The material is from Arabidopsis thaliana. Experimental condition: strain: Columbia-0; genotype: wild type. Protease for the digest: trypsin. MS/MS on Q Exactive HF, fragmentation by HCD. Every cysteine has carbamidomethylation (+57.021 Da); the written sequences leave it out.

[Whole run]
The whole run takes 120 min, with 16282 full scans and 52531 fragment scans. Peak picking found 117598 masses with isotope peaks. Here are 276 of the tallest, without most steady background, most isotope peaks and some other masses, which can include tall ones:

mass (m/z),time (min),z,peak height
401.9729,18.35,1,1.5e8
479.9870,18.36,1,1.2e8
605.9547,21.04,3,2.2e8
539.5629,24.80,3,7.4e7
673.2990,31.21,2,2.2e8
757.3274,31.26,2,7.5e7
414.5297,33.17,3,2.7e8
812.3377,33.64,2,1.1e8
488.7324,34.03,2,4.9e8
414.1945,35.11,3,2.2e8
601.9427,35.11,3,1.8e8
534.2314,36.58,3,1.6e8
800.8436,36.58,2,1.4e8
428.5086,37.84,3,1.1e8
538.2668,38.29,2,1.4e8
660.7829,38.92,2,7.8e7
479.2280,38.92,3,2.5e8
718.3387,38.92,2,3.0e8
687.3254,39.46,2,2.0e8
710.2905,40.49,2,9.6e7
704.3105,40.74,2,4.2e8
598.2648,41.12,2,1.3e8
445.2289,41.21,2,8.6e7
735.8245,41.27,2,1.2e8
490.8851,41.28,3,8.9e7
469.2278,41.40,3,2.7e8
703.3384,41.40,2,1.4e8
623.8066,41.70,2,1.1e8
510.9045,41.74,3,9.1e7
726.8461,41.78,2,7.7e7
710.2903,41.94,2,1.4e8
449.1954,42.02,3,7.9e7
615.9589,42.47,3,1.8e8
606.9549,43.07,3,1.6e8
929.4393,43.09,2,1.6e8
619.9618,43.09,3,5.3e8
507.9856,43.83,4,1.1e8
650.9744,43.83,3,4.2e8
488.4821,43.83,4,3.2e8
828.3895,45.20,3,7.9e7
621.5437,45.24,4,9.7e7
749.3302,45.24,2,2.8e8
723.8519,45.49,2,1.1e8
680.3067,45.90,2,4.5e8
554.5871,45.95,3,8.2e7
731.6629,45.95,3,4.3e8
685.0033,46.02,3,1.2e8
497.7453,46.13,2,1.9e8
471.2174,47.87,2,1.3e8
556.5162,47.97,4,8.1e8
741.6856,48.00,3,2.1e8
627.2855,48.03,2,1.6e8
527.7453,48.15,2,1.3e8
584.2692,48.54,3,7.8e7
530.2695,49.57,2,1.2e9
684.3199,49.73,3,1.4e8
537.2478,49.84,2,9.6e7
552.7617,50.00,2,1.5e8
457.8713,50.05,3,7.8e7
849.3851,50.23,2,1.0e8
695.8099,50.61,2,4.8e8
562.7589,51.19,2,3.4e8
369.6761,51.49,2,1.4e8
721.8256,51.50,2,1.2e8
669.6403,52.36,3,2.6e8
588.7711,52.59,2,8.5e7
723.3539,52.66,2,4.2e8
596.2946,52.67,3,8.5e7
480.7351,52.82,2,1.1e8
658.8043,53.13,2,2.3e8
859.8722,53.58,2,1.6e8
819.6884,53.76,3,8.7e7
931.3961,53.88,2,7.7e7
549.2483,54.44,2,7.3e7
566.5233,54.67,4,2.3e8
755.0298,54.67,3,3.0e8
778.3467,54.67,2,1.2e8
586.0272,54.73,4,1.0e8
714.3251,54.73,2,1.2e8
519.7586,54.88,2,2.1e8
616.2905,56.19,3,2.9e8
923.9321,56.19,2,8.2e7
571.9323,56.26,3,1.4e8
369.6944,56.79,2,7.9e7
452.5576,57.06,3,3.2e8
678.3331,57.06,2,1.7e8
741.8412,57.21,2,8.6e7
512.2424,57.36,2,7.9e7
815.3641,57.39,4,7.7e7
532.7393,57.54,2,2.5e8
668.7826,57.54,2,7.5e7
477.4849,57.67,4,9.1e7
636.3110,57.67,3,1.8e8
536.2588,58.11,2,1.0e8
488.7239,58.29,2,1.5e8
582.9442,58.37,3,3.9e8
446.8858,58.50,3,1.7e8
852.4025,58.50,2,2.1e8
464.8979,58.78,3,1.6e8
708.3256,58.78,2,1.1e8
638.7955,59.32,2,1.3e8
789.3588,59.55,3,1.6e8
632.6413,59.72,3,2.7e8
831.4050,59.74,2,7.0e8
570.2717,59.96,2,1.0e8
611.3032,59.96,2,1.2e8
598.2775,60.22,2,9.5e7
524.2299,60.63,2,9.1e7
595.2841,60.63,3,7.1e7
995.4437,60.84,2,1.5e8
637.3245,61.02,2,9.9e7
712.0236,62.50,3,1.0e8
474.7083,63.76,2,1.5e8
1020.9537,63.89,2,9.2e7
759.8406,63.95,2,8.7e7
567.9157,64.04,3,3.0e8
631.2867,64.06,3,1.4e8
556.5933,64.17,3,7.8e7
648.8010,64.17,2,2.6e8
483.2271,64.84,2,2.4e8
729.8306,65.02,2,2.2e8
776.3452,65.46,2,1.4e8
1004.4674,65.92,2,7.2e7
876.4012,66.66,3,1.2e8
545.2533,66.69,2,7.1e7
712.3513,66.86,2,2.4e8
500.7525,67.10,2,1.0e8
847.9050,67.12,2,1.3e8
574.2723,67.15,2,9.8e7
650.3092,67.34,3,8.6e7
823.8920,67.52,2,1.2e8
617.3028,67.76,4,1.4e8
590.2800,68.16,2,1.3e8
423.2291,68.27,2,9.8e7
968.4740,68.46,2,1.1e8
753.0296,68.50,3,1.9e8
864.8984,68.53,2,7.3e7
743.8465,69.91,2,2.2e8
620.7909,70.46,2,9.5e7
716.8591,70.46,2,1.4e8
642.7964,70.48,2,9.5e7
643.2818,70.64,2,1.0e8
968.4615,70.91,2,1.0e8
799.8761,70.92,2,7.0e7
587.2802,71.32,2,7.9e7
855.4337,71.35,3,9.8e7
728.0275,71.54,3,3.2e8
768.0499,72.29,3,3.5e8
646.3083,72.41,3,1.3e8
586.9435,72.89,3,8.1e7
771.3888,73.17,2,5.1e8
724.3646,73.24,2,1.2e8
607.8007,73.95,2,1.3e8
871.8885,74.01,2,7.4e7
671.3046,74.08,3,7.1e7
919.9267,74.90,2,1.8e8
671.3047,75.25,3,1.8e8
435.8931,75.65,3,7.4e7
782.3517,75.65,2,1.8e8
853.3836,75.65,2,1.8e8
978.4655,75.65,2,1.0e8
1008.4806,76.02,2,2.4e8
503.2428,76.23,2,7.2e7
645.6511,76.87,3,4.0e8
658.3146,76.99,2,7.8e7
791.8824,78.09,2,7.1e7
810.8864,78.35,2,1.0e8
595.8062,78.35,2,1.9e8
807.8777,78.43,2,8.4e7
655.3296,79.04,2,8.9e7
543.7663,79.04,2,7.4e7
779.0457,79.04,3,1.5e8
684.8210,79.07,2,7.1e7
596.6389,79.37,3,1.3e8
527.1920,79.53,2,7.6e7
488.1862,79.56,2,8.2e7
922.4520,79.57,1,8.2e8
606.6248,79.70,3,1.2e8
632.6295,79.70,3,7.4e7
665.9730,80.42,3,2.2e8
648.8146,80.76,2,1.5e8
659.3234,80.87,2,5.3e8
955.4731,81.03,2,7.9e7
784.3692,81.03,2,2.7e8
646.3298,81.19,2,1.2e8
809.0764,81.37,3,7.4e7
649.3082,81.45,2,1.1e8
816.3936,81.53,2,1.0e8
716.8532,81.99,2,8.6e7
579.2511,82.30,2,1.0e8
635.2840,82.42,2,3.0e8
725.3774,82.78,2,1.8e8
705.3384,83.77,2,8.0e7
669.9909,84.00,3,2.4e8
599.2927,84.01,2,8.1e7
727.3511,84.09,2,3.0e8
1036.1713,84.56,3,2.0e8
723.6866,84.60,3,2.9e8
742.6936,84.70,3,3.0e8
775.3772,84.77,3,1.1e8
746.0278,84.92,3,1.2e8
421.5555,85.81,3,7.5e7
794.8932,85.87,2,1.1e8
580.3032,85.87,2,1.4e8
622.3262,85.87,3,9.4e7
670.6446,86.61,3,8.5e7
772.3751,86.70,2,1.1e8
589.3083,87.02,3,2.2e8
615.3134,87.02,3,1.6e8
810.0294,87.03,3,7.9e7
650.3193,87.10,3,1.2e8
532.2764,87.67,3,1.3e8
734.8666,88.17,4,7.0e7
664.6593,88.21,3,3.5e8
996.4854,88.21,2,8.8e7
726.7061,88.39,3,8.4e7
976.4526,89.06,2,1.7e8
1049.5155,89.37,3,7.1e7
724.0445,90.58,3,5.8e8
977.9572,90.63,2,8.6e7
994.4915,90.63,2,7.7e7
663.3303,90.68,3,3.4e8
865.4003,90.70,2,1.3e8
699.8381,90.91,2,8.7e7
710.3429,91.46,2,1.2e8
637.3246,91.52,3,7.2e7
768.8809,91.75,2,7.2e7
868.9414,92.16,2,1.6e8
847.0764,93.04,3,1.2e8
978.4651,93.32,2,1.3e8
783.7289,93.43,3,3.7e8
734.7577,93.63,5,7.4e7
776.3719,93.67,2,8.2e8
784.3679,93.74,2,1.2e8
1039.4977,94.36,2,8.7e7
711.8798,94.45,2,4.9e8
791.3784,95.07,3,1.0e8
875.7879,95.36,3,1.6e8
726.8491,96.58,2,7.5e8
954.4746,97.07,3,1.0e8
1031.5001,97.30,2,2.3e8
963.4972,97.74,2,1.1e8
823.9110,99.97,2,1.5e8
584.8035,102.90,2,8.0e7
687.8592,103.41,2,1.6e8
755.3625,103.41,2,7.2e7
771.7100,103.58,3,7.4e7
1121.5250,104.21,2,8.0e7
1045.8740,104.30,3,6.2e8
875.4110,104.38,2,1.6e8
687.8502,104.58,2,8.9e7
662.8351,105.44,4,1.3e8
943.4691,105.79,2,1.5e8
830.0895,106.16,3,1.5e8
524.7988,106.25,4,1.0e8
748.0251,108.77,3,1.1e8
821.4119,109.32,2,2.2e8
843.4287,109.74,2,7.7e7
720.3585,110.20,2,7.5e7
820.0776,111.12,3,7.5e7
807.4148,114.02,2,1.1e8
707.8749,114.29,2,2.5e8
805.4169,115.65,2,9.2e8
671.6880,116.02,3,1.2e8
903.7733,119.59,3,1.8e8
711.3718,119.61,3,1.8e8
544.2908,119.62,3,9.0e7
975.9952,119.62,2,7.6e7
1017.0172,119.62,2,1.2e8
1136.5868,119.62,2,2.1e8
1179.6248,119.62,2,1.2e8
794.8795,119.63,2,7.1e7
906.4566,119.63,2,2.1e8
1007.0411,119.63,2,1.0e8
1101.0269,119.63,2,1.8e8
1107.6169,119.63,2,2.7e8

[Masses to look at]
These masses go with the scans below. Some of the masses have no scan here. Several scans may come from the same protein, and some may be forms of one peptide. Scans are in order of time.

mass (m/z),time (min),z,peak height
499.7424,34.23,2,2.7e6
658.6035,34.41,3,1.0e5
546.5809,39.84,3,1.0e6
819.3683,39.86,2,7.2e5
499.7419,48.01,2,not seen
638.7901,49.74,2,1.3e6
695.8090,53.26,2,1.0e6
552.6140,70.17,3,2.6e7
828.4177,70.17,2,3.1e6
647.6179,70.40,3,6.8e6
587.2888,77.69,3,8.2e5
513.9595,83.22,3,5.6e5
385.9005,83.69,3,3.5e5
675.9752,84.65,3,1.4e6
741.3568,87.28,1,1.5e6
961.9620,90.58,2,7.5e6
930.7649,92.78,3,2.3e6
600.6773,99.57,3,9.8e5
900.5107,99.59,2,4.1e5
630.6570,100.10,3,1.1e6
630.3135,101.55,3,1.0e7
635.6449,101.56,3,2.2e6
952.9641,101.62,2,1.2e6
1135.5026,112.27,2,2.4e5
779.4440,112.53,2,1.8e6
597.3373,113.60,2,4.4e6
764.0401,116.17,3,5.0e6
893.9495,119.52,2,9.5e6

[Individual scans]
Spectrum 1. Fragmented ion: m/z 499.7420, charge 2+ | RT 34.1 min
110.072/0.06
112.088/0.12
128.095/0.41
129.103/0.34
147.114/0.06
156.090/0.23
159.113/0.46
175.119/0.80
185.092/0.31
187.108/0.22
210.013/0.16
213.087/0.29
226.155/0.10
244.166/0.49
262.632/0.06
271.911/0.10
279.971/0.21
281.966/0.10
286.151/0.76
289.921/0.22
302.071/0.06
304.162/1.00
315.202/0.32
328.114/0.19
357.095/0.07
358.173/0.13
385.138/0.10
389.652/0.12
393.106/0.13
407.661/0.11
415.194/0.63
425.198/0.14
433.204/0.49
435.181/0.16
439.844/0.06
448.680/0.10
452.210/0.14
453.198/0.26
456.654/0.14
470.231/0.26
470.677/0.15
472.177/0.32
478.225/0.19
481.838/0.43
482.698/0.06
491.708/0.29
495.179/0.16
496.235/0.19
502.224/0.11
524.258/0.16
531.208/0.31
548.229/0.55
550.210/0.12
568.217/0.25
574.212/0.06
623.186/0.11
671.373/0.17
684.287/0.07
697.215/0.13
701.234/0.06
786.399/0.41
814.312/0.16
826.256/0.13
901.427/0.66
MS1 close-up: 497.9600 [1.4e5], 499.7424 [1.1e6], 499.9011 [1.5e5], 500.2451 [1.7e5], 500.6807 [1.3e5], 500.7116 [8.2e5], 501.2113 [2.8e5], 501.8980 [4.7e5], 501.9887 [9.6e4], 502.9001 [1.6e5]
Peak assignments: 147.114 [y1 +K], 244.166 [y2 +P], 315.202 [y3 +A], 671.373 [y7], 786.399 [y8 +D], 901.427 [y9 +D], 213.087 [b2 +PD], 328.114 [b3 +D], 385.138 [b4 +G], 684.287 [b7 +LAD], 129.103 [y1-H2O], 226.155 [y2-H2O], 185.092 [a2]
Proposed sequence: PDDGLADAPK (confidence 99%)
From: RNA-binding protein-like (Q9FJK5)

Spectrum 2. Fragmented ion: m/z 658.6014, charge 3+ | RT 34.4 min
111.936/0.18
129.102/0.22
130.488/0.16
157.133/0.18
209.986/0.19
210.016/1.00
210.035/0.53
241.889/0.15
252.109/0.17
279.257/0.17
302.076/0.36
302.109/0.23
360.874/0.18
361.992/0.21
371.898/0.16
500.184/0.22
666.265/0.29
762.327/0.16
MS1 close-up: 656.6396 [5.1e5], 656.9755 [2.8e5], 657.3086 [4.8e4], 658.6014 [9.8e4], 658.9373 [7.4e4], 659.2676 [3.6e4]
Peak assignments: 762.327 [y6], 252.109 [b2 +NH], 666.265 [b6], 129.102 [y1-H2O]
Proposed sequence: NHPDAMIESGCEEDNQK (confidence 60%)
From: RING-H2 finger protein ATL13 (ATL13, Q940Q4), if the peptide is right

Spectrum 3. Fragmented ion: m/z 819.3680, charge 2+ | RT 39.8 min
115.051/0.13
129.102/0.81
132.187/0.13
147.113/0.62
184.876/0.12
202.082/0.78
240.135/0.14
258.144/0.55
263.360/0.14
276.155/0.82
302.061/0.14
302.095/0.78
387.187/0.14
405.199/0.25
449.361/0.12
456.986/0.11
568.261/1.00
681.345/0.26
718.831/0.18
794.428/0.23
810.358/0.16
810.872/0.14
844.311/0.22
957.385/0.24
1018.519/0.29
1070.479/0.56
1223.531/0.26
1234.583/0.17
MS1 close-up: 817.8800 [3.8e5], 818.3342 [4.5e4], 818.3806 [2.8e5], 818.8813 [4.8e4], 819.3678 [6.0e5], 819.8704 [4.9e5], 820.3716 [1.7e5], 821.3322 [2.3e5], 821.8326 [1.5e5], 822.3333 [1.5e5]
Peak assignments: 147.113 [y1 +K], 276.155 [y2 +E], 405.199 [y3 +E], 568.261 [y4 +Y], 681.345 [y5 +I], 794.428 [y6 +I], 1018.519 [y8 +SH], 1234.583 [y10 +SE], 718.831 [y12(2+) +SD], 202.082 [b2 +SN], 844.311 [b8], 957.385 [b9 +I], 1070.479 [b10 +I], 129.102 [y1-H2O], 258.144 [y2-H2O], 387.187 [y3-H2O], 810.358 [parent-H2O(2+)]
Proposed sequence: SNSDSESHIIYEEK (confidence 99%)
From: Cation/H(+) antiporter 17 (CHX17, Q9SUQ7)

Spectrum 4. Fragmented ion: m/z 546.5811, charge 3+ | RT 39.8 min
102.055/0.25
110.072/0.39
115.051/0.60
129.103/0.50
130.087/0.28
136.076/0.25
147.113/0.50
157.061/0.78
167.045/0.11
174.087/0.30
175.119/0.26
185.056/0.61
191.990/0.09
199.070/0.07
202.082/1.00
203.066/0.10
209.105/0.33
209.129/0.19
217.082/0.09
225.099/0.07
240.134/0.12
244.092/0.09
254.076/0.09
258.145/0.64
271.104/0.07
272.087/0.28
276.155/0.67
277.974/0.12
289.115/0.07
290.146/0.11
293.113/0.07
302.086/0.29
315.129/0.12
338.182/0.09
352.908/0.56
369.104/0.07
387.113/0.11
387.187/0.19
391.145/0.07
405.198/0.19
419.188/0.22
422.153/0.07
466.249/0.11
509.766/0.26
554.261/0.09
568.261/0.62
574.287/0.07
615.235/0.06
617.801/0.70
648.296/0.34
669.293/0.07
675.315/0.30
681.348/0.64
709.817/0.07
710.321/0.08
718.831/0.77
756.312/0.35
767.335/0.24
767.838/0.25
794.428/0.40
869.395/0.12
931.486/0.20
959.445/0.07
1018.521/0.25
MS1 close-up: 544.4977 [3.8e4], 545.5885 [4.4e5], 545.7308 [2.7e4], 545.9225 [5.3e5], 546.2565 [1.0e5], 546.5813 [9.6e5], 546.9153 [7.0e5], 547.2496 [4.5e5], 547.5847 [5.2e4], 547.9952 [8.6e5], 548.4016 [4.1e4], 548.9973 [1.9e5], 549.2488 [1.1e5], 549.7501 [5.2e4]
The same neutral mass as scan 3, at another charge and at about the same time. Shared peaks include that scan's y1, y2, y3, y4, y5, y6, y8 and y12(2+).
Peak assignments: 147.113 [y1 +K], 276.155 [y2 +E], 405.198 [y3 +E], 568.261 [y4 +Y], 681.348 [y5 +I], 794.428 [y6 +I], 931.486 [y7 +H], 466.249 [y7(2+)], 1018.521 [y8 +S], 509.766 [y8(2+)], 574.287 [y9(2+) +E], 617.801 [y10(2+) +S], 675.315 [y11(2+) +D], 718.831 [y12(2+) +S], 202.082 [b2 +SN], 289.115 [b3 +S], 129.103 [y1-H2O], 130.087 [y1-NH3], 258.145 [y2-H2O], 387.187 [y3-H2O], 710.321 [y12-NH3(2+)], 767.335 [y13-NH3(2+)], 185.056 [b2-NH3], 271.104 [b3-H2O], 272.087 [b3-NH3], 387.113 [b4-NH3], 174.087 [a2], 199.070 [internal SE-H2O], 203.066 [internal SD], 217.082 [internal SE], 225.099 [internal SH], 293.113 [internal YE], 338.182 [internal SHI], 422.153 [internal YEE], 102.055 [imm(E)], 110.072 [imm(H)], 136.076 [imm(Y)], 767.838 [y13-NH3(2+) isotope]
Proposed sequence: SNSDSESHIIYEEK (confidence 99%)
From: Cation/H(+) antiporter 17 (CHX17, Q9SUQ7)

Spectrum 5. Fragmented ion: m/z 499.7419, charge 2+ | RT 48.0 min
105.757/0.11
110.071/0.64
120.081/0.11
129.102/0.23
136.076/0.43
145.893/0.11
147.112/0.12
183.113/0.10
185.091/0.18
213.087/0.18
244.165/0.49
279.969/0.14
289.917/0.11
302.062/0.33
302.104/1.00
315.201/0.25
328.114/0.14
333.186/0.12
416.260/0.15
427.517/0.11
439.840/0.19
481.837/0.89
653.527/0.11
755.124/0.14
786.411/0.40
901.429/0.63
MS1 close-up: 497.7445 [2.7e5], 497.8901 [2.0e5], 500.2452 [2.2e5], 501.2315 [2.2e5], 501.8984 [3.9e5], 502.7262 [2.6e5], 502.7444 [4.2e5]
Same precursor as scan 1, but 14 min later. Recurring here: scan 1's b2, b3, y1, y2, y3, y8 and y9.
Peak assignments: 147.112 [y1 +K], 244.165 [y2 +P], 315.201 [y3 +A], 786.411 [y8], 901.429 [y9 +D], 213.087 [b2 +PD], 328.114 [b3 +D], 129.102 [y1-H2O], 185.091 [a2]
Proposed sequence: PDDGLADAPK (confidence 99%)
From: RNA-binding protein-like (Q9FJK5)

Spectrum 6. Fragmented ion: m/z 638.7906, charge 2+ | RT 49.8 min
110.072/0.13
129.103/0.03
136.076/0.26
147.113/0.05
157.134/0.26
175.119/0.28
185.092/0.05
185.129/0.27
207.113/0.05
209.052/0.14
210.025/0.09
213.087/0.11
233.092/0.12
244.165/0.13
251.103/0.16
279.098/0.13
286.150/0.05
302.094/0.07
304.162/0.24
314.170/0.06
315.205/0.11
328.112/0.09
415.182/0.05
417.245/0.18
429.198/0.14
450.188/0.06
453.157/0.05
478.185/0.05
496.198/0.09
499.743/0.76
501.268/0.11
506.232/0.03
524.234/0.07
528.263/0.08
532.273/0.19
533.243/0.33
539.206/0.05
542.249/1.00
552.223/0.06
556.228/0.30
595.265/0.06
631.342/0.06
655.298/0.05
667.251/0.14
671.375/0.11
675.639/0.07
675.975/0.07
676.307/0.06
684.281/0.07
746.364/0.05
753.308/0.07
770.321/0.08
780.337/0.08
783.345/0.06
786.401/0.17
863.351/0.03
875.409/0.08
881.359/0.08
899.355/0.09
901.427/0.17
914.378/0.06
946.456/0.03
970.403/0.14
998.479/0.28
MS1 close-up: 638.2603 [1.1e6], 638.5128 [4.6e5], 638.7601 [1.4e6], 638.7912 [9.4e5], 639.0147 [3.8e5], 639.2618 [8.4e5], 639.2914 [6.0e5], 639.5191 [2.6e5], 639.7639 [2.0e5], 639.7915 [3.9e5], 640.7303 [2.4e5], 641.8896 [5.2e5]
Relative to scan 1, this peptide measures about 278.10 Da heavier. The peaks in common include scan 1's y1, y2, y3, y7, y8 and y9.
Peak assignments: 147.113 [y1 +K], 244.165 [y2 +P], 315.205 [y3 +A], 501.268 [y5 +AD], 671.375 [y7 +GL], 786.401 [y8 +D], 901.427 [y9 +D], 998.479 [y10 +P], 499.743 [y10(2+)], 279.098 [b2 +YD], 129.103 [y1-H2O], 251.103 [a2], 328.112 [internal DPD], 136.076 [imm(Y)]
Proposed sequence: YDPDDGLADAPK (confidence 99%)
From: RNA-binding protein-like (Q9FJK5)

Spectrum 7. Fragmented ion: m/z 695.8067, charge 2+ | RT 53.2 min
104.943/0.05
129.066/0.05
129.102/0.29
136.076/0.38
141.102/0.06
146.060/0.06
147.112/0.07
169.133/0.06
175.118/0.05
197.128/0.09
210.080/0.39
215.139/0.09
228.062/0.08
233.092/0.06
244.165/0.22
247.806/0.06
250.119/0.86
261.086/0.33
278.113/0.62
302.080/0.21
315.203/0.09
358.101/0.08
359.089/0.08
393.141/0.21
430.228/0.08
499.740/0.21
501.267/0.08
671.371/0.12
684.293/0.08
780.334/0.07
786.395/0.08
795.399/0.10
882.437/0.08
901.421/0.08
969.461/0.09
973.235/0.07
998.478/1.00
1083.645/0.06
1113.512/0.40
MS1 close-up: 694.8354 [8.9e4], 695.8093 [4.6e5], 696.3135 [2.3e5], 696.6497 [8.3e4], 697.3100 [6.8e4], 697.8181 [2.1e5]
Compared with scan 6, this peptide measures about 114.03 Da heavier. Shared peaks include scan 6's y2, y3, y5, y7, y8, y9, y10 and y10(2+).
Peak assignments: 147.112 [y1 +K], 244.165 [y2 +P], 315.203 [y3 +A], 430.228 [y4 +D], 501.267 [y5 +A], 671.371 [y7 +GL], 786.395 [y8 +D], 901.421 [y9 +D], 998.478 [y10 +P], 499.740 [y10(2+)], 1113.512 [y11 +D], 278.113 [b2 +NY], 393.141 [b3 +D], 129.102 [y1-H2O], 261.086 [b2-NH3], 250.119 [a2], 136.076 [imm(Y)]
Proposed sequence: NYDPDDGLADAPK (confidence 99%)
From: RNA-binding protein-like (Q9FJK5)

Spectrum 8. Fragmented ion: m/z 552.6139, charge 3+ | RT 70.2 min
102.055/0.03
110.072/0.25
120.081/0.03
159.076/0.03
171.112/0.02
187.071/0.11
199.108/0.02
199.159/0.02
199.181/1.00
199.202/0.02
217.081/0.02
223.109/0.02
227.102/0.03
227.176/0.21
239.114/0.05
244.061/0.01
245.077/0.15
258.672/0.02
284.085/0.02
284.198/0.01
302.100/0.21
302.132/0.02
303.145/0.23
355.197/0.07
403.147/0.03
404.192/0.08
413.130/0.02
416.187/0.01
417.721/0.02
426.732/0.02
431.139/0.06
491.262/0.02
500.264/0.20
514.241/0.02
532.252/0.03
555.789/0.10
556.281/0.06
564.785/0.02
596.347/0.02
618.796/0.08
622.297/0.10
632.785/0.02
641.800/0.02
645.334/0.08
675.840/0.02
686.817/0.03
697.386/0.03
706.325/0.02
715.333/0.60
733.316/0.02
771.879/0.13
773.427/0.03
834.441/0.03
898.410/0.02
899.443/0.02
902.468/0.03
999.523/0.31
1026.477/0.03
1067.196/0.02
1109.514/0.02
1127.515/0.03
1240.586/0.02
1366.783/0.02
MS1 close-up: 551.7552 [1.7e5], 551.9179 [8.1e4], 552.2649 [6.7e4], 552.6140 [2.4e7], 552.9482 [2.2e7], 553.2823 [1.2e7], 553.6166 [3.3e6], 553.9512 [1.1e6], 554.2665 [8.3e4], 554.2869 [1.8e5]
Peak assignments: 303.145 [y2 +HF], 404.192 [y3 +T], 532.252 [y4 +Q], 645.334 [y5 +L], 773.427 [y6 +K], 902.468 [y7 +E], 999.523 [y8 +P], 500.264 [y8(2+)], 564.785 [y9(2+) +E], 622.297 [y10(2+) +D], 686.817 [y11(2+) +E], 715.333 [y12(2+) +G], 771.879 [y13(2+) +L], 227.176 [b2 +LL], 284.198 [b3 +G], 514.241 [y4-H2O], 491.262 [y8-H2O(2+)], 555.789 [y9-H2O(2+)], 556.281 [y9-NH3(2+)], 706.325 [y12-H2O(2+)], 199.181 [a2], 159.076 [internal GE-CO], 171.112 [internal LG], 187.071 [internal GE], 199.108 [internal EP-CO], 217.081 [internal ED-CO], 227.102 [internal EP], 239.114 [internal TH], 245.077 [internal ED], 284.085 [internal GED-H2O], 302.100 [internal GED], 355.197 [internal PEK], 431.139 [internal GEDE], 697.386 [internal PEKLQT], 102.055 [imm(E)], 110.072 [imm(H)], 120.081 [imm(F)]
Proposed sequence: LLGEDEPEKLQTHF (confidence 99%)
From: Large ribosomal subunit protein uL18z (RPL5A, Q8LBI1) (or a close relative)

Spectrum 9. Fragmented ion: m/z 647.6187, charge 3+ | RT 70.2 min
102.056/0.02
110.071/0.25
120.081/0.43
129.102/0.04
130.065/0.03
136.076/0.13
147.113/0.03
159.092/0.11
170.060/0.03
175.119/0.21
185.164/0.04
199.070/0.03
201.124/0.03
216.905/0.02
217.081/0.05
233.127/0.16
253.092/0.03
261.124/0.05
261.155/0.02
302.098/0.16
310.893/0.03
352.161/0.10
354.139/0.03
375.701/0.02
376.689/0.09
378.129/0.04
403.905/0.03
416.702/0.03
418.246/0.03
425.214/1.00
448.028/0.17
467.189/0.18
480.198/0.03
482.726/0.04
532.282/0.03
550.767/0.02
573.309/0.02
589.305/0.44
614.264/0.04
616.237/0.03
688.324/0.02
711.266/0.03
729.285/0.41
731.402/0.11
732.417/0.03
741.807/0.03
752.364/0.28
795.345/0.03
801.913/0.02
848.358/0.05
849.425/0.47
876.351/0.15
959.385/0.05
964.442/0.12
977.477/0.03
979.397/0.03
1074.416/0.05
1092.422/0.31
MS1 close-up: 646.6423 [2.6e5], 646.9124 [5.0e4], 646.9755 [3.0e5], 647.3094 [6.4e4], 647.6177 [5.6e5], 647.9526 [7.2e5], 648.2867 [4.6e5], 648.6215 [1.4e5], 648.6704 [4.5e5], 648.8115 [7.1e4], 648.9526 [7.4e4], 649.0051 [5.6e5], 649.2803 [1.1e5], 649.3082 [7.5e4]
Peak assignments: 175.119 [y1 +R], 418.246 [y3 +KD], 532.282 [y4 +N], 589.305 [y5 +G], 752.364 [y6 +Y], 376.689 [y6(2+)], 849.425 [y7 +P], 425.214 [y7(2+)], 964.442 [y8 +D], 482.726 [y8(2+)], 795.345 [y13(2+)], 352.161 [b3 +(+42.01)-ATH], 467.189 [b4 +D], 614.264 [b5 +F], 729.285 [b6 +D], 876.351 [b7 +F], 1092.422 [b9 +TD], 416.702 [y7-NH3(2+)], 711.266 [b6-H2O], 959.385 [b8-H2O], 480.198 [b8-H2O(2+)], 1074.416 [b9-H2O], 848.358 [a7], 199.070 [internal TD-H2O], 217.081 [internal TD], 233.127 [internal PY-CO], 253.092 [internal HD], 261.124 [internal PY], 354.139 [internal THD], 378.129 [internal DFD], 110.071 [imm(H)], 120.081 [imm(F)], 136.076 [imm(Y)]
Proposed sequence: (+42.01)-ATHDFDFTDPYGNKDR (confidence 99%)
From: Uncharacterized protein (At3g21080, A0A384KH04)

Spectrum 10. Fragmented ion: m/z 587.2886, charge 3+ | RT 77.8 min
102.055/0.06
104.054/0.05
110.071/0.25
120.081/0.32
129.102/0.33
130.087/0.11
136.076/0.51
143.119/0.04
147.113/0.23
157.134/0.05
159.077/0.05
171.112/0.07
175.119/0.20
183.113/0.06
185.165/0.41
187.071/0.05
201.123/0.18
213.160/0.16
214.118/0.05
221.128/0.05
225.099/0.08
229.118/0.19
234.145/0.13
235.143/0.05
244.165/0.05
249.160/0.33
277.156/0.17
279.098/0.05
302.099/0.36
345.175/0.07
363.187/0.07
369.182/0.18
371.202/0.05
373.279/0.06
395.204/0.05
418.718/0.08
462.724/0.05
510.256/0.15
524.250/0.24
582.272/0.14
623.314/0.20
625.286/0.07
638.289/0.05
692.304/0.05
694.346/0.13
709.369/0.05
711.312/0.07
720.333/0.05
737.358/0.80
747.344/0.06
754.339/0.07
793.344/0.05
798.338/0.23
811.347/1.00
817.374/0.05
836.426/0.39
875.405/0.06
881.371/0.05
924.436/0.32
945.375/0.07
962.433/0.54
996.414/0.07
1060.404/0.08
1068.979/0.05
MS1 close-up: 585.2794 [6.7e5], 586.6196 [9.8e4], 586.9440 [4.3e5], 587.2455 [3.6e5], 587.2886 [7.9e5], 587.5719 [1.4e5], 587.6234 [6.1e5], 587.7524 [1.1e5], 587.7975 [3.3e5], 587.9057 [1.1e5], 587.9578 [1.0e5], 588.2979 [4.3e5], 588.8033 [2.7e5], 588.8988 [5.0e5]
Peak assignments: 147.113 [y1 +K], 234.145 [y2 +S], 363.187 [y3 +E], 510.256 [y4 +F], 625.286 [y5 +D], 811.347 [y7 +GE], 924.436 [y8 +L], 462.724 [y8(2+)], 225.099 [b2 +SH], 395.204 [b4 +GI], 524.250 [b5 +E], 623.314 [b6 +V], 737.358 [b7 +N], 369.182 [b7(2+)], 836.426 [b8 +V], 418.718 [b8(2+)], 129.102 [y1-H2O], 130.087 [y1-NH3], 345.175 [y3-H2O], 793.344 [y7-H2O], 720.333 [b7-NH3], 143.119 [internal GI-CO], 159.077 [internal GE-CO], 171.112 [internal GI], 185.165 [internal VL-CO], 187.071 [internal GE], 201.123 [internal EV-CO], 213.160 [internal VL], 214.118 [internal VN], 229.118 [internal EV], 302.099 [internal GED], 102.055 [imm(E)], 110.071 [imm(H)], 120.081 [imm(F)]
Proposed sequence: SHGIEVNVLGEDFESK (confidence 99%)
From: Riboflavin biosynthesis protein PYRR, chloroplastic (C24_LOCUS14954, A0A5S9XIS3)

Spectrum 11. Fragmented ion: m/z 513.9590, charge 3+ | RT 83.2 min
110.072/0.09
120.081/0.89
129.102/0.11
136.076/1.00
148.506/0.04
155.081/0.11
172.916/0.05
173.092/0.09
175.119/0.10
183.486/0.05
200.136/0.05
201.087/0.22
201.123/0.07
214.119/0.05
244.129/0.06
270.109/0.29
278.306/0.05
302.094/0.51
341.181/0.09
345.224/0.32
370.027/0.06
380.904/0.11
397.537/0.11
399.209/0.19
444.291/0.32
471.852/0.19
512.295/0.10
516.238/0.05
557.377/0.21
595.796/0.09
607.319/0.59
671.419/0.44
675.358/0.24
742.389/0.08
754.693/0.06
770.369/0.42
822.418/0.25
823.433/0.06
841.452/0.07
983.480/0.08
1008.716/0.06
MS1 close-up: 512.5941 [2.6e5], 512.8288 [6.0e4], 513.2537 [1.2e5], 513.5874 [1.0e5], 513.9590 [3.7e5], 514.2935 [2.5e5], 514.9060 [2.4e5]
Peak assignments: 175.119 [y1 +R], 345.224 [y3 +GI], 444.291 [y4 +V], 557.377 [y5 +L], 671.419 [y6 +N], 607.319 [b5], 214.119 [b4-NH3(2+)], 201.123 [internal SL], 136.076 [imm(Y)]
Proposed sequence: RSSLYYVNLVGIR (confidence 99%)
From: Peptidase A1 domain-containing protein (At3g54400, A0A384KZH7)

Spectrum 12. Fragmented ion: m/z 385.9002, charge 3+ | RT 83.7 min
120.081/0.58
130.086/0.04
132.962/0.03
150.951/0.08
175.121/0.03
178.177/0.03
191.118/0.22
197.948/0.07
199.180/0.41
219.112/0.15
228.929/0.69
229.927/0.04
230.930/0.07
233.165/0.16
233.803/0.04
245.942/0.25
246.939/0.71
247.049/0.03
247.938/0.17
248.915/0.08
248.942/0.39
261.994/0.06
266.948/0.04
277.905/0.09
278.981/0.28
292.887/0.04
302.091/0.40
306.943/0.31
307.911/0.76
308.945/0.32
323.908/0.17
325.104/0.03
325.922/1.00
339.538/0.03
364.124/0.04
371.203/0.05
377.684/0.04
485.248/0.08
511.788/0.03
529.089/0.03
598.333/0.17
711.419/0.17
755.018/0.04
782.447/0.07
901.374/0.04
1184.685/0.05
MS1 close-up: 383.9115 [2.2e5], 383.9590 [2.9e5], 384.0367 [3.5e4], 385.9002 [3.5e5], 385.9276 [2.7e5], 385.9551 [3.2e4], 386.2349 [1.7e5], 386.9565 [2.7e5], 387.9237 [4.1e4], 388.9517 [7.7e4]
Peak assignments: 371.203 [y3 +HSK], 485.248 [y4 +N], 598.333 [y5 +L], 711.419 [y6 +L], 782.447 [y7 +A], 130.086 [y1-NH3], 199.180 [a2], 120.081 [imm(F)]
Proposed sequence: LLFALLNHSK (confidence 99%)
From: Conserved oligomeric Golgi complex subunit 1 (COG1, Q9FFF3)

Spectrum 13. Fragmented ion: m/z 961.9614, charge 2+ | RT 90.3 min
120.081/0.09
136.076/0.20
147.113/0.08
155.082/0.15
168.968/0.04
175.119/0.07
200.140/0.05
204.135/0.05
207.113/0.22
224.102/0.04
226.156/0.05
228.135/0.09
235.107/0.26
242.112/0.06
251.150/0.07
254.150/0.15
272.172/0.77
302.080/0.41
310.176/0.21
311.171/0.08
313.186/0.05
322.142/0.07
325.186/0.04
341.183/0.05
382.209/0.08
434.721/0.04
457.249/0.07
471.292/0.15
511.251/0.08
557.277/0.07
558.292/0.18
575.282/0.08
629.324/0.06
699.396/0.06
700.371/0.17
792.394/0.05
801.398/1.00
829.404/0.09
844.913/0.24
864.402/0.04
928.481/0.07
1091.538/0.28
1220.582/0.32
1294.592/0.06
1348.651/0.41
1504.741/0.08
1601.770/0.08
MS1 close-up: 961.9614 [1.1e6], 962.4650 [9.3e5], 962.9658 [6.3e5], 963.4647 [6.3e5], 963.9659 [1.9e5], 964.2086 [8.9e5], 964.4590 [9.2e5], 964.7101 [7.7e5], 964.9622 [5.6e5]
Peak assignments: 147.113 [y1 +K], 310.176 [y2 +Y], 457.249 [y3 +F], 558.292 [y4 +T], 629.324 [y5 +A], 700.371 [y6 +A], 829.404 [y7 +E], 928.481 [y8 +V], 1091.538 [y9 +Y], 1220.582 [y10 +E], 1348.651 [y11 +Q], 1504.741 [y13 +GV], 1601.770 [y14 +P], 801.398 [y14(2+)], 844.913 [y15(2+) +S], 235.107 [b2 +AY], 322.142 [b3 +S], 575.282 [b6 +PGV], 1294.592 [b12], 792.394 [y14-H2O(2+)], 557.277 [b6-H2O], 207.113 [a2], 155.082 [internal PG], 200.140 [internal VQ-CO], 224.102 [internal SPG-H2O], 228.135 [internal VQ], 242.112 [internal SPG], 254.150 [internal PGV], 341.183 [internal SPGV], 382.209 [internal PGVQ], 511.251 [internal PGVQE], 120.081 [imm(F)], 136.076 [imm(Y)]
Proposed sequence: AYSPGVQEYVEAATFYK (confidence 99%)
From: Uncharacterized protein At2g03780 (At2g03780, Q9ZPQ4)

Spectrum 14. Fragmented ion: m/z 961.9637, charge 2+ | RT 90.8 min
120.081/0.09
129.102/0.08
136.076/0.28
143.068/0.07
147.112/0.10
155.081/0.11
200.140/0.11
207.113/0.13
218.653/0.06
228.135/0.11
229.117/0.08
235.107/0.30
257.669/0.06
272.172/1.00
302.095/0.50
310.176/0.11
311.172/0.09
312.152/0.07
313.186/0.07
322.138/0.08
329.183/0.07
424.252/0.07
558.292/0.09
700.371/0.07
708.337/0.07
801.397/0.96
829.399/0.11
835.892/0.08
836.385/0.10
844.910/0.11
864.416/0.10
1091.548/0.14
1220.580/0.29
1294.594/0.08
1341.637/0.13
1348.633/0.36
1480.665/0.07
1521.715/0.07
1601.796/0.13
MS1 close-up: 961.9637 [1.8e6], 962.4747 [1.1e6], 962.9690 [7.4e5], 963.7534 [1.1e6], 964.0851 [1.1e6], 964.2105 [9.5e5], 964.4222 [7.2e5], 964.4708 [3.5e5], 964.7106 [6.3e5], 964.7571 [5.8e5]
Same precursor as scan 13. Shared peaks include scan 13's y6, y7, y9, y10, y11, y14, y14(2+) and y15(2+).
Peak assignments: 147.112 [y1 +K], 310.176 [y2 +Y], 558.292 [y4 +TF], 700.371 [y6 +AA], 829.399 [y7 +E], 1091.548 [y9 +YV], 1220.580 [y10 +E], 1348.633 [y11 +Q], 1601.796 [y14 +PGV], 801.397 [y14(2+)], 844.910 [y15(2+) +S], 235.107 [b2 +AY], 322.138 [b3 +S], 1294.594 [b12], 129.102 [y1-H2O], 835.892 [y15-H2O(2+)], 836.385 [y15-NH3(2+)], 207.113 [a2], 155.081 [internal PG], 200.140 [internal VQ-CO], 228.135 [internal VQ], 229.117 [internal VE], 120.081 [imm(F)], 136.076 [imm(Y)]
Proposed sequence: AYSPGVQEYVEAATFYK (confidence 99%)
From: Uncharacterized protein At2g03780 (At2g03780, Q9ZPQ4)

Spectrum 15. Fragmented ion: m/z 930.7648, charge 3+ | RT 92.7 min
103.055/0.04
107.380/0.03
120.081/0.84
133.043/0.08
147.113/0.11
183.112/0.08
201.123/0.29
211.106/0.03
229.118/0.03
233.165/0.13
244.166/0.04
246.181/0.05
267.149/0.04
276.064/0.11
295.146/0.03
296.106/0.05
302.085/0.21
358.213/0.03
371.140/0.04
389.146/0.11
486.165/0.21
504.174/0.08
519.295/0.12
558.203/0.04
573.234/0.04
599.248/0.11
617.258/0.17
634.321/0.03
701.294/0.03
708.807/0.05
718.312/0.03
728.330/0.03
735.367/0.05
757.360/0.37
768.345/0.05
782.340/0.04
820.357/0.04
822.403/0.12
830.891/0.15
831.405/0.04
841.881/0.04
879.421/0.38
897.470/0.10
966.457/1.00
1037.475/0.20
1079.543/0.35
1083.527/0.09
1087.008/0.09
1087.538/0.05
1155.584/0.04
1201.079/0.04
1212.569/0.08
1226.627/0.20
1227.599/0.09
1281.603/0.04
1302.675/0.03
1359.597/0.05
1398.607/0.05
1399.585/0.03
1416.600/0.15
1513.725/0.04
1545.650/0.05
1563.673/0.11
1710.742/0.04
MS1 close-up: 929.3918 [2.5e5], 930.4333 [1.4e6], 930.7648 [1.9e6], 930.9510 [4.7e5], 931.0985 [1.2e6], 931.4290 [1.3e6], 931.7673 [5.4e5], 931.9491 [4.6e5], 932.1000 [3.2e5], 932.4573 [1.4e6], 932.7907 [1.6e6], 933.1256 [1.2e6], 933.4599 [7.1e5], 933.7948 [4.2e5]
Peak assignments: 147.113 [y1 +K], 246.181 [y2 +V], 519.295 [y4 +CL], 634.321 [y5 +D], 735.367 [y6 +T], 822.403 [y7 +S], 879.421 [y8 +G], 966.457 [y9 +S], 1079.543 [y10 +I], 1037.475 [y19(2+)], 1087.008 [y20(2+) +V], 1201.079 [y22(2+) +DL], 229.118 [b2 +EV], 389.146 [b3 +C], 504.174 [b4 +D], 617.258 [b5 +L], 1359.597 [b12], 1416.600 [b13 +G], 708.807 [b13(2+)], 1563.673 [b14 +F], 782.340 [b14(2+)], 1710.742 [b15 +F], 211.106 [b2-H2O], 371.140 [b3-H2O], 486.165 [b4-H2O], 599.248 [b5-H2O], 1398.607 [b13-H2O], 1399.585 [b13-NH3], 1545.650 [b14-H2O], 201.123 [a2], 267.149 [internal FF-CO], 276.064 [internal CD], 295.146 [internal FF], 120.081 [imm(F)], 133.043 [imm(C(cam))]
Proposed sequence: EVCDLVGDREDAGFFISGSTDCLVK as its M+1 isotope (confidence 99%)
From: DENN domain and WD repeat-containing protein SCD1 (SCD1, Q8RXA7)

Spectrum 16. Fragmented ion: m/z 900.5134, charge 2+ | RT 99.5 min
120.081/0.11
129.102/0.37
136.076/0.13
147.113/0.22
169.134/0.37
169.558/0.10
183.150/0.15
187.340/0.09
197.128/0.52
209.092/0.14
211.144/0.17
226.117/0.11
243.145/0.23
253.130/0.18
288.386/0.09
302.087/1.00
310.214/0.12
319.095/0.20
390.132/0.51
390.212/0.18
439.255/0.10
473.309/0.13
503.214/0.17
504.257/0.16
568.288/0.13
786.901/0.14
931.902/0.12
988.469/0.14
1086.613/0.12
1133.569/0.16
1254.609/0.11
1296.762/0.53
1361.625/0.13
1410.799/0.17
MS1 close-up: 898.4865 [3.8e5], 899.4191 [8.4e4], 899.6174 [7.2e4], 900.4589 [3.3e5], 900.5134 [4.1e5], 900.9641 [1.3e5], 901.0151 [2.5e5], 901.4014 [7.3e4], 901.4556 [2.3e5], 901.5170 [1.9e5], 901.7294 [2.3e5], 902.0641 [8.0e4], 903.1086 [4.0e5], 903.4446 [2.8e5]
Peak assignments: 147.113 [y1 +K], 473.309 [y5], 1086.613 [y10], 1296.762 [y12 +PL], 1410.799 [y13 +N], 243.145 [b2 +NK], 390.212 [b3 +F], 504.257 [b4 +N], 129.102 [y1-H2O], 226.117 [b2-NH3], 120.081 [imm(F)]
Proposed sequence: NKFNPLWNTLVLGGVK (confidence 90%)
From: Proteasome subunit beta type-4 (PBG1, Q7DLR9)

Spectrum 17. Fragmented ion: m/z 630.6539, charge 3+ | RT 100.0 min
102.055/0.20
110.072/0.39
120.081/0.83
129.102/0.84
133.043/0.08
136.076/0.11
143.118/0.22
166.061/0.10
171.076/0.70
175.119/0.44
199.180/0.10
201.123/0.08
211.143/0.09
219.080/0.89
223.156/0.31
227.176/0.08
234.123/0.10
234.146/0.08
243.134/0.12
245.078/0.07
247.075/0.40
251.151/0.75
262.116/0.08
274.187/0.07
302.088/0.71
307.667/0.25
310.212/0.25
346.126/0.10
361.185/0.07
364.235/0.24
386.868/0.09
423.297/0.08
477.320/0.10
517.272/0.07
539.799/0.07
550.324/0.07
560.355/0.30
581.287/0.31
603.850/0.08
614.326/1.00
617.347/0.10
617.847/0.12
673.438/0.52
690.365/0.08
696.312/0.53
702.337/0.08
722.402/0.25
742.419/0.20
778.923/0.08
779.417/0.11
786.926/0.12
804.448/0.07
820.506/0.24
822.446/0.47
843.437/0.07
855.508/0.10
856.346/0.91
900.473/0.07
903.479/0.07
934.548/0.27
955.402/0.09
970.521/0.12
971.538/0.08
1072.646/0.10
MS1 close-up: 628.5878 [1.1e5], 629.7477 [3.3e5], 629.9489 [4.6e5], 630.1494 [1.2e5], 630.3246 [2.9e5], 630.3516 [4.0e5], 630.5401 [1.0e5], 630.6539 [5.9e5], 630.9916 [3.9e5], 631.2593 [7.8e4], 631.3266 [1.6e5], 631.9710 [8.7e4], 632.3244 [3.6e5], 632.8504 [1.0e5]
Peak assignments: 175.119 [y1 +R], 274.187 [y2 +V], 581.287 [y4 +CF], 696.312 [y5 +D], 856.346 [y6 +C], 955.402 [y7 +V], 251.151 [b2 +IH], 560.355 [b5 +PLV], 673.438 [b6 +I], 820.506 [b7 +F], 934.548 [b8 +N], 223.156 [a2], 310.212 [internal PLV], 361.185 [internal FNV], 423.297 [internal PLVI], 110.072 [imm(H)], 120.081 [imm(F)], 133.043 [imm(C(cam))]
Proposed sequence: IHPLVIFNVCDCFVR as its M+1 isotope (confidence 90%)
From: Eukaryotic translation initiation factor 3 subunit F (TIF3F1, O04202)
Looks chimeric with: HLILKEDDIVGILETEDIKDLKPLNDR [z=5] - 364.235 [b3], 477.320 [b4], 517.272 [y4], 614.326 [y5], 742.419 [y6], 855.508 [y7]

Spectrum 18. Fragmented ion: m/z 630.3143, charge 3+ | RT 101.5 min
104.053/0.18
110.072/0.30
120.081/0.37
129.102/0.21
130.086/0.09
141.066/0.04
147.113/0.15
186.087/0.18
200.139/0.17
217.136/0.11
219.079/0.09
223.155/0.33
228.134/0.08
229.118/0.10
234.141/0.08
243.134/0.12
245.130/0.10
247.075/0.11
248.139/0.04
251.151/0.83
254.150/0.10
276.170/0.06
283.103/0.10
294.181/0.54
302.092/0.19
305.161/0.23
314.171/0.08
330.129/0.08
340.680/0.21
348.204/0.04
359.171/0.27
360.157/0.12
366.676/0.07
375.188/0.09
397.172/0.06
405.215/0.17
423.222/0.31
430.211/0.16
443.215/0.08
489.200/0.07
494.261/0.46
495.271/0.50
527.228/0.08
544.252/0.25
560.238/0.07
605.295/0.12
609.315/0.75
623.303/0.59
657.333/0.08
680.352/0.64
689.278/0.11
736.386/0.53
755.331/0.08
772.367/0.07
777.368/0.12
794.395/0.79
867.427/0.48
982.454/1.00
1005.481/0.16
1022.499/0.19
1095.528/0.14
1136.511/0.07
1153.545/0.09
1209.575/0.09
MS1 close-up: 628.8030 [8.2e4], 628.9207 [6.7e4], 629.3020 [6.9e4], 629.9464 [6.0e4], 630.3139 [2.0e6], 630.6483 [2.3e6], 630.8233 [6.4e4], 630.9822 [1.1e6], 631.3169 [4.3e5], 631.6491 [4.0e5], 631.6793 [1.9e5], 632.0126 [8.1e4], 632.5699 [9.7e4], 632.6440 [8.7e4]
Peak assignments: 147.113 [y1 +K], 294.181 [y2 +F], 423.222 [y3 +E], 494.261 [y4 +A], 623.303 [y5 +E], 736.386 [y6 +L], 867.427 [y7 +M], 982.454 [y8 +D], 1209.575 [y10 +NI], 605.295 [y10(2+)], 251.151 [b2 +HL], 348.204 [b3 +P], 495.271 [b4 +F], 248.139 [b4(2+)], 609.315 [b5 +N], 305.161 [b5(2+)], 680.352 [b6 +A], 340.680 [b6(2+)], 794.395 [b7 +N], 1022.499 [b9 +ID], 1153.545 [b10 +M], 129.102 [y1-H2O], 130.086 [y1-NH3], 276.170 [y2-H2O], 405.215 [y3-H2O], 777.368 [b7-NH3], 1005.481 [b9-NH3], 1136.511 [b10-NH3], 223.155 [a2], 186.087 [internal NA], 200.139 [internal NI-CO], 217.136 [internal PF-CO], 219.079 [internal DM-CO], 228.134 [internal NI], 229.118 [internal ID], 243.134 [internal LE], 245.130 [internal PF], 247.075 [internal DM], 314.171 [internal LEA], 330.129 [internal EAE], 359.171 [internal PFN], 360.157 [internal IDM], 430.211 [internal PFNA], 443.215 [internal LEAE], 489.200 [internal DMLE], 544.252 [internal PFNAN], 657.333 [internal PFNANI], 104.053 [imm(M)], 110.072 [imm(H)], 120.081 [imm(F)]
Proposed sequence: HLPFNANIDMLEAEFK (confidence 99%)
From: RNA-binding protein-like (Q9FJK5)

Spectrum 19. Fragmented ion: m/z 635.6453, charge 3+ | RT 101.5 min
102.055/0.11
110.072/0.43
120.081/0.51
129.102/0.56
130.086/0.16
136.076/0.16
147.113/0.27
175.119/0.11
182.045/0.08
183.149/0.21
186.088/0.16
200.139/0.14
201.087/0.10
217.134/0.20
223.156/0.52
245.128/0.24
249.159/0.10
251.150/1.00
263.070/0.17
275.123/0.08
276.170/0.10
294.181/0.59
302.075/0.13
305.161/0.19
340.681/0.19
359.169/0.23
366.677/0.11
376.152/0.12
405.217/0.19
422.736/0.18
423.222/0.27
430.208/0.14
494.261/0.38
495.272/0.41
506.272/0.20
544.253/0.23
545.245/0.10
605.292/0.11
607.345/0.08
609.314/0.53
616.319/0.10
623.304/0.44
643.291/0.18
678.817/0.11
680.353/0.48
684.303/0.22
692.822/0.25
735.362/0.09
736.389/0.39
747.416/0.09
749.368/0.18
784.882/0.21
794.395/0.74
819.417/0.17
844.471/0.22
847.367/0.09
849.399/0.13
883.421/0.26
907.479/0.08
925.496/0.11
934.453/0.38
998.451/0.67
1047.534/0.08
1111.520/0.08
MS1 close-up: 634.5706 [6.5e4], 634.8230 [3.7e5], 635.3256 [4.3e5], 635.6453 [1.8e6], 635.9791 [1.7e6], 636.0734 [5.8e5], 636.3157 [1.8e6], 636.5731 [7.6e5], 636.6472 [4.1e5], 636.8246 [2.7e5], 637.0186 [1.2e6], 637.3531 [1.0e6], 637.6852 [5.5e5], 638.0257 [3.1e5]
Relative to scan 18, the neutral mass is about 15.99 Da heavier. The peaks in common include that scan's b6(2+), b7, y1, y2, y3, y4, y5 and y6. Moved by the same mass: scan 18's y7 to 883.421, y8 to 998.451.
Peak assignments: 147.113 [y1 +K], 294.181 [y2 +F], 423.222 [y3 +E], 494.261 [y4 +A], 623.304 [y5 +E], 736.389 [y6 +L], 883.421 [y7 +M(+15.99)], 998.451 [y8 +D], 251.150 [b2 +HL], 495.272 [b4 +PF], 609.314 [b5 +N], 305.161 [b5(2+)], 680.353 [b6 +A], 340.681 [b6(2+)], 794.395 [b7 +N], 907.479 [b8 +I], 129.102 [y1-H2O], 130.086 [y1-NH3], 276.170 [y2-H2O], 405.217 [y3-H2O], 605.292 [y5-H2O], 934.453 [y8-CH4SO], 1047.534 [y9-CH4SO], 223.156 [a2], 186.088 [internal NA], 201.087 [internal EA], 217.134 [internal PF-CO], 245.128 [internal PF], 263.070 [internal DM(+15.99)], 359.169 [internal PFN], 376.152 [internal IDM(+15.99)], 430.208 [internal PFNA], 544.253 [internal PFNAN], 102.055 [imm(E)], 110.072 [imm(H)], 120.081 [imm(F)]
Proposed sequence: HLPFNANIDM(+15.99)LEAEFK (confidence 99%)
From: RNA-binding protein-like (Q9FJK5)

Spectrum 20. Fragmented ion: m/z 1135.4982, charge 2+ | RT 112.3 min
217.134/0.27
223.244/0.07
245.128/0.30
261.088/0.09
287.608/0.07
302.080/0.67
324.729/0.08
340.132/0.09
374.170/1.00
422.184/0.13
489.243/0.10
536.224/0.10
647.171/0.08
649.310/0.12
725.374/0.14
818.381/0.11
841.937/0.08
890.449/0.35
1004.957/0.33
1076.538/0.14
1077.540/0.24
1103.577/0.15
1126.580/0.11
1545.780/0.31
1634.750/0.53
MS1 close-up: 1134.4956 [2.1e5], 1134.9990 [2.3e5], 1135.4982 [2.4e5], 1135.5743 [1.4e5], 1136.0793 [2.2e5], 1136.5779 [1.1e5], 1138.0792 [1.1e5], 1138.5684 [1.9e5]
Peak assignments: 422.184 [y3 +SCR], 536.224 [y4 +N], 649.310 [y5 +L], 890.449 [y8 +GAL], 1076.538 [y9 +W], 1634.750 [y14], 261.088 [b2 +EM], 340.132 [b3-H2O], 374.170 [internal PFE], 1077.540 [y9 isotope]
Proposed sequence: EMPFEPDSCVWGALLNSCR as its M+2 isotope (confidence 90%)
From: Pentatricopeptide repeat-containing protein At1g20230 (PCMP-H21, Q9LNU6)

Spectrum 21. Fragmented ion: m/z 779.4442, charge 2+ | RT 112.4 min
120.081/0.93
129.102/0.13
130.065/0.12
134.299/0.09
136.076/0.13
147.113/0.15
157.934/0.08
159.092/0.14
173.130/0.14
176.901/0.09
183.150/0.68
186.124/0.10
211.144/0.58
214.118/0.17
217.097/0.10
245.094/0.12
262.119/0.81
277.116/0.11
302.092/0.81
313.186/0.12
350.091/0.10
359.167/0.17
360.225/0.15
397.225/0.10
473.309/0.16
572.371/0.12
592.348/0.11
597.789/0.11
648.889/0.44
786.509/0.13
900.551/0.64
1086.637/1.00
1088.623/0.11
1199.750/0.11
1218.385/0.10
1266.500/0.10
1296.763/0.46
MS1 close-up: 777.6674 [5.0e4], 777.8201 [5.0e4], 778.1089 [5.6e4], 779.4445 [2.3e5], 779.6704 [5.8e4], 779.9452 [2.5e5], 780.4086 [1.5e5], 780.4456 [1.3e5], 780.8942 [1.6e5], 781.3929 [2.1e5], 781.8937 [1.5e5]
Against scan 16, the neutral mass is about 242.14 Da lighter. The peaks in common include scan 16's y1, y5, y10 and y12. Shifted by that mass: scan 16's b4 to 262.119 (b2 here).
Peak assignments: 147.113 [y1 +K], 360.225 [y4 +GGV], 473.309 [y5 +L], 572.371 [y6 +V], 786.509 [y8 +TL], 900.551 [y9 +N], 1086.637 [y10 +W], 1296.763 [y12 +PL], 648.889 [y12(2+)], 262.119 [b2 +FN], 359.167 [b3 +P], 129.102 [y1-H2O], 245.094 [b2-NH3], 183.150 [internal PL-CO], 211.144 [internal PL], 214.118 [internal GGV], 397.225 [internal PLW], 120.081 [imm(F)], 159.092 [imm(W)]
Proposed sequence: FNPLWNTLVLGGVK (confidence 99%)
From: Proteasome subunit beta type-4 (PBG1, Q7DLR9)

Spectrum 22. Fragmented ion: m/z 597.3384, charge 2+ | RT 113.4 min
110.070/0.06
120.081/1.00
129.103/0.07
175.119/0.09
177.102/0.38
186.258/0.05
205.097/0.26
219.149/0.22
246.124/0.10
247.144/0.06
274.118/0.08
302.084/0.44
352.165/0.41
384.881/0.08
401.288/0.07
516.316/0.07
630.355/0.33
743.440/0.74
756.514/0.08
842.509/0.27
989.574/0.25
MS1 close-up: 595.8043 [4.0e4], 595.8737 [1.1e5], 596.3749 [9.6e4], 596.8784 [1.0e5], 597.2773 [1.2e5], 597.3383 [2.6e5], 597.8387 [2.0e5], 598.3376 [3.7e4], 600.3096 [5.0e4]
Peak assignments: 175.119 [y1 +R], 401.288 [y3 +IL], 516.316 [y4 +D], 630.355 [y5 +N], 743.440 [y6 +L], 842.509 [y7 +V], 989.574 [y8 +F], 205.097 [b2 +GF], 352.165 [b3 +F], 177.102 [a2], 219.149 [internal FV-CO], 247.144 [internal FV], 120.081 [imm(F)]
Proposed sequence: GFFVLNDILR (confidence 99%)
From: RNA-binding protein-like (Q9FJK5)

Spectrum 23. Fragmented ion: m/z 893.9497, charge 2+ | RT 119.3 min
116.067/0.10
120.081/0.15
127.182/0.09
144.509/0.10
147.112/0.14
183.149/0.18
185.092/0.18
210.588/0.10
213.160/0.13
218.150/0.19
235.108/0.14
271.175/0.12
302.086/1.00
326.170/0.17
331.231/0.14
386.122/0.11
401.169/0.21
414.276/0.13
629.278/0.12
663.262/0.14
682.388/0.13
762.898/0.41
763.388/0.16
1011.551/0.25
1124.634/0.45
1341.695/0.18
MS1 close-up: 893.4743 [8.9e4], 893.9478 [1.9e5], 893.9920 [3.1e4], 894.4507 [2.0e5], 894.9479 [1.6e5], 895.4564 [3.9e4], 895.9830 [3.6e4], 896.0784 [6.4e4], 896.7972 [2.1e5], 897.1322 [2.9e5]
Peak assignments: 147.112 [y1 +K], 218.150 [y2 +A], 331.231 [y3 +I], 682.388 [y6 +GFF], 1011.551 [y9 +DTI], 1124.634 [y10 +L], 762.898 [y14(2+)], 663.262 [b6], 235.108 [a2], 185.092 [internal PS], 629.278 [internal PSSELD], 120.081 [imm(F)]
Proposed sequence: FDPSSELDTIGFFIAK (confidence 90%)
From: rRNA (cytosine-C(5))-methyltransferase NOP2C (NOP2C, Q84MA1)

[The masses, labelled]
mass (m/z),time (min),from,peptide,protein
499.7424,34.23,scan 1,PDDGLADAPK,RNA-binding protein-like (Q9FJK5)
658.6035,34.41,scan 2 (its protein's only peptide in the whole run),NHPDAMIESGCEEDNQK (uncertain),"ATL13, if the peptide is right (rests on one peptide)"
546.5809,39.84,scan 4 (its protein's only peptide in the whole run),SNSDSESHIIYEEK,CHX17 (rests on one peptide)
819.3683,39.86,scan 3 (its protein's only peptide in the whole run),SNSDSESHIIYEEK,CHX17 (rests on one peptide)
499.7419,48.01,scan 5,PDDGLADAPK,RNA-binding protein-like (Q9FJK5)
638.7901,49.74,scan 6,YDPDDGLADAPK,RNA-binding protein-like (Q9FJK5)
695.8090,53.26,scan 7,NYDPDDGLADAPK,RNA-binding protein-like (Q9FJK5)
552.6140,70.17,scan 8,LLGEDEPEKLQTHF,RPL5A (or a close relative)
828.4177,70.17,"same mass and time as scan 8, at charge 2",LLGEDEPEKLQTHF,RPL5A (or a close relative)
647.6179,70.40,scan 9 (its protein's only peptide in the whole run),(+42.01)-ATHDFDFTDPYGNKDR,Uncharacterized protein (A0A384KH04) (rests on one peptide)
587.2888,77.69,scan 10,SHGIEVNVLGEDFESK,"Riboflavin biosynthesis protein PYRR, chloroplastic (A0A5S9XIS3)"
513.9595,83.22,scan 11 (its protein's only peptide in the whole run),RSSLYYVNLVGIR,Peptidase A1 domain-containing protein (A0A384KZH7) (rests on one peptide)
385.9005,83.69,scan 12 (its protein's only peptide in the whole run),LLFALLNHSK,COG1 (rests on one peptide)
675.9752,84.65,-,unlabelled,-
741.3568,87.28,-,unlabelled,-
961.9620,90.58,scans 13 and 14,AYSPGVQEYVEAATFYK,Uncharacterized protein At2g03780 (Q9ZPQ4)
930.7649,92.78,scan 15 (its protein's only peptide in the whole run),EVCDLVGDREDAGFFISGSTDCLVK as its M+1 isotope,SCD1 (rests on one peptide)
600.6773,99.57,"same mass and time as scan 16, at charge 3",NKFNPLWNTLVLGGVK,PBG1
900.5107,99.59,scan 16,NKFNPLWNTLVLGGVK,PBG1
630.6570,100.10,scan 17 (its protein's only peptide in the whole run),IHPLVIFNVCDCFVR as its M+1 isotope,TIF3F1 (rests on one peptide)
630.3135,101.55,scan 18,HLPFNANIDMLEAEFK,RNA-binding protein-like (Q9FJK5)
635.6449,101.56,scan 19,HLPFNANIDM(+15.99)LEAEFK,RNA-binding protein-like (Q9FJK5)
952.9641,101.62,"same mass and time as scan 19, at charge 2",HLPFNANIDM(+15.99)LEAEFK,RNA-binding protein-like (Q9FJK5)
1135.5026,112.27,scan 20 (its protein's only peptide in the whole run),EMPFEPDSCVWGALLNSCR as its M+2 isotope,PCMP-H21 (rests on one peptide)
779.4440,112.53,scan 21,FNPLWNTLVLGGVK,PBG1
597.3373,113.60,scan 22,GFFVLNDILR,RNA-binding protein-like (Q9FJK5)
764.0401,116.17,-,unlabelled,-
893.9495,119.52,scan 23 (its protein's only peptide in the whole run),FDPSSELDTIGFFIAK,NOP2C (rests on one peptide)

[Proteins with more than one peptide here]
- Scans 1, 5, 6, 7, 18, 19 and 22: 5 peptides of RNA-binding protein-like (Q9FJK5). These scans cover residues 123-132, 225-237 and 328-343 of its 461 residues.
- Scans 16 and 21: 2 peptides of Proteasome subunit beta type-4 (PBG1, Q7DLR9). These scans cover residues 124-139 of its 246 residues.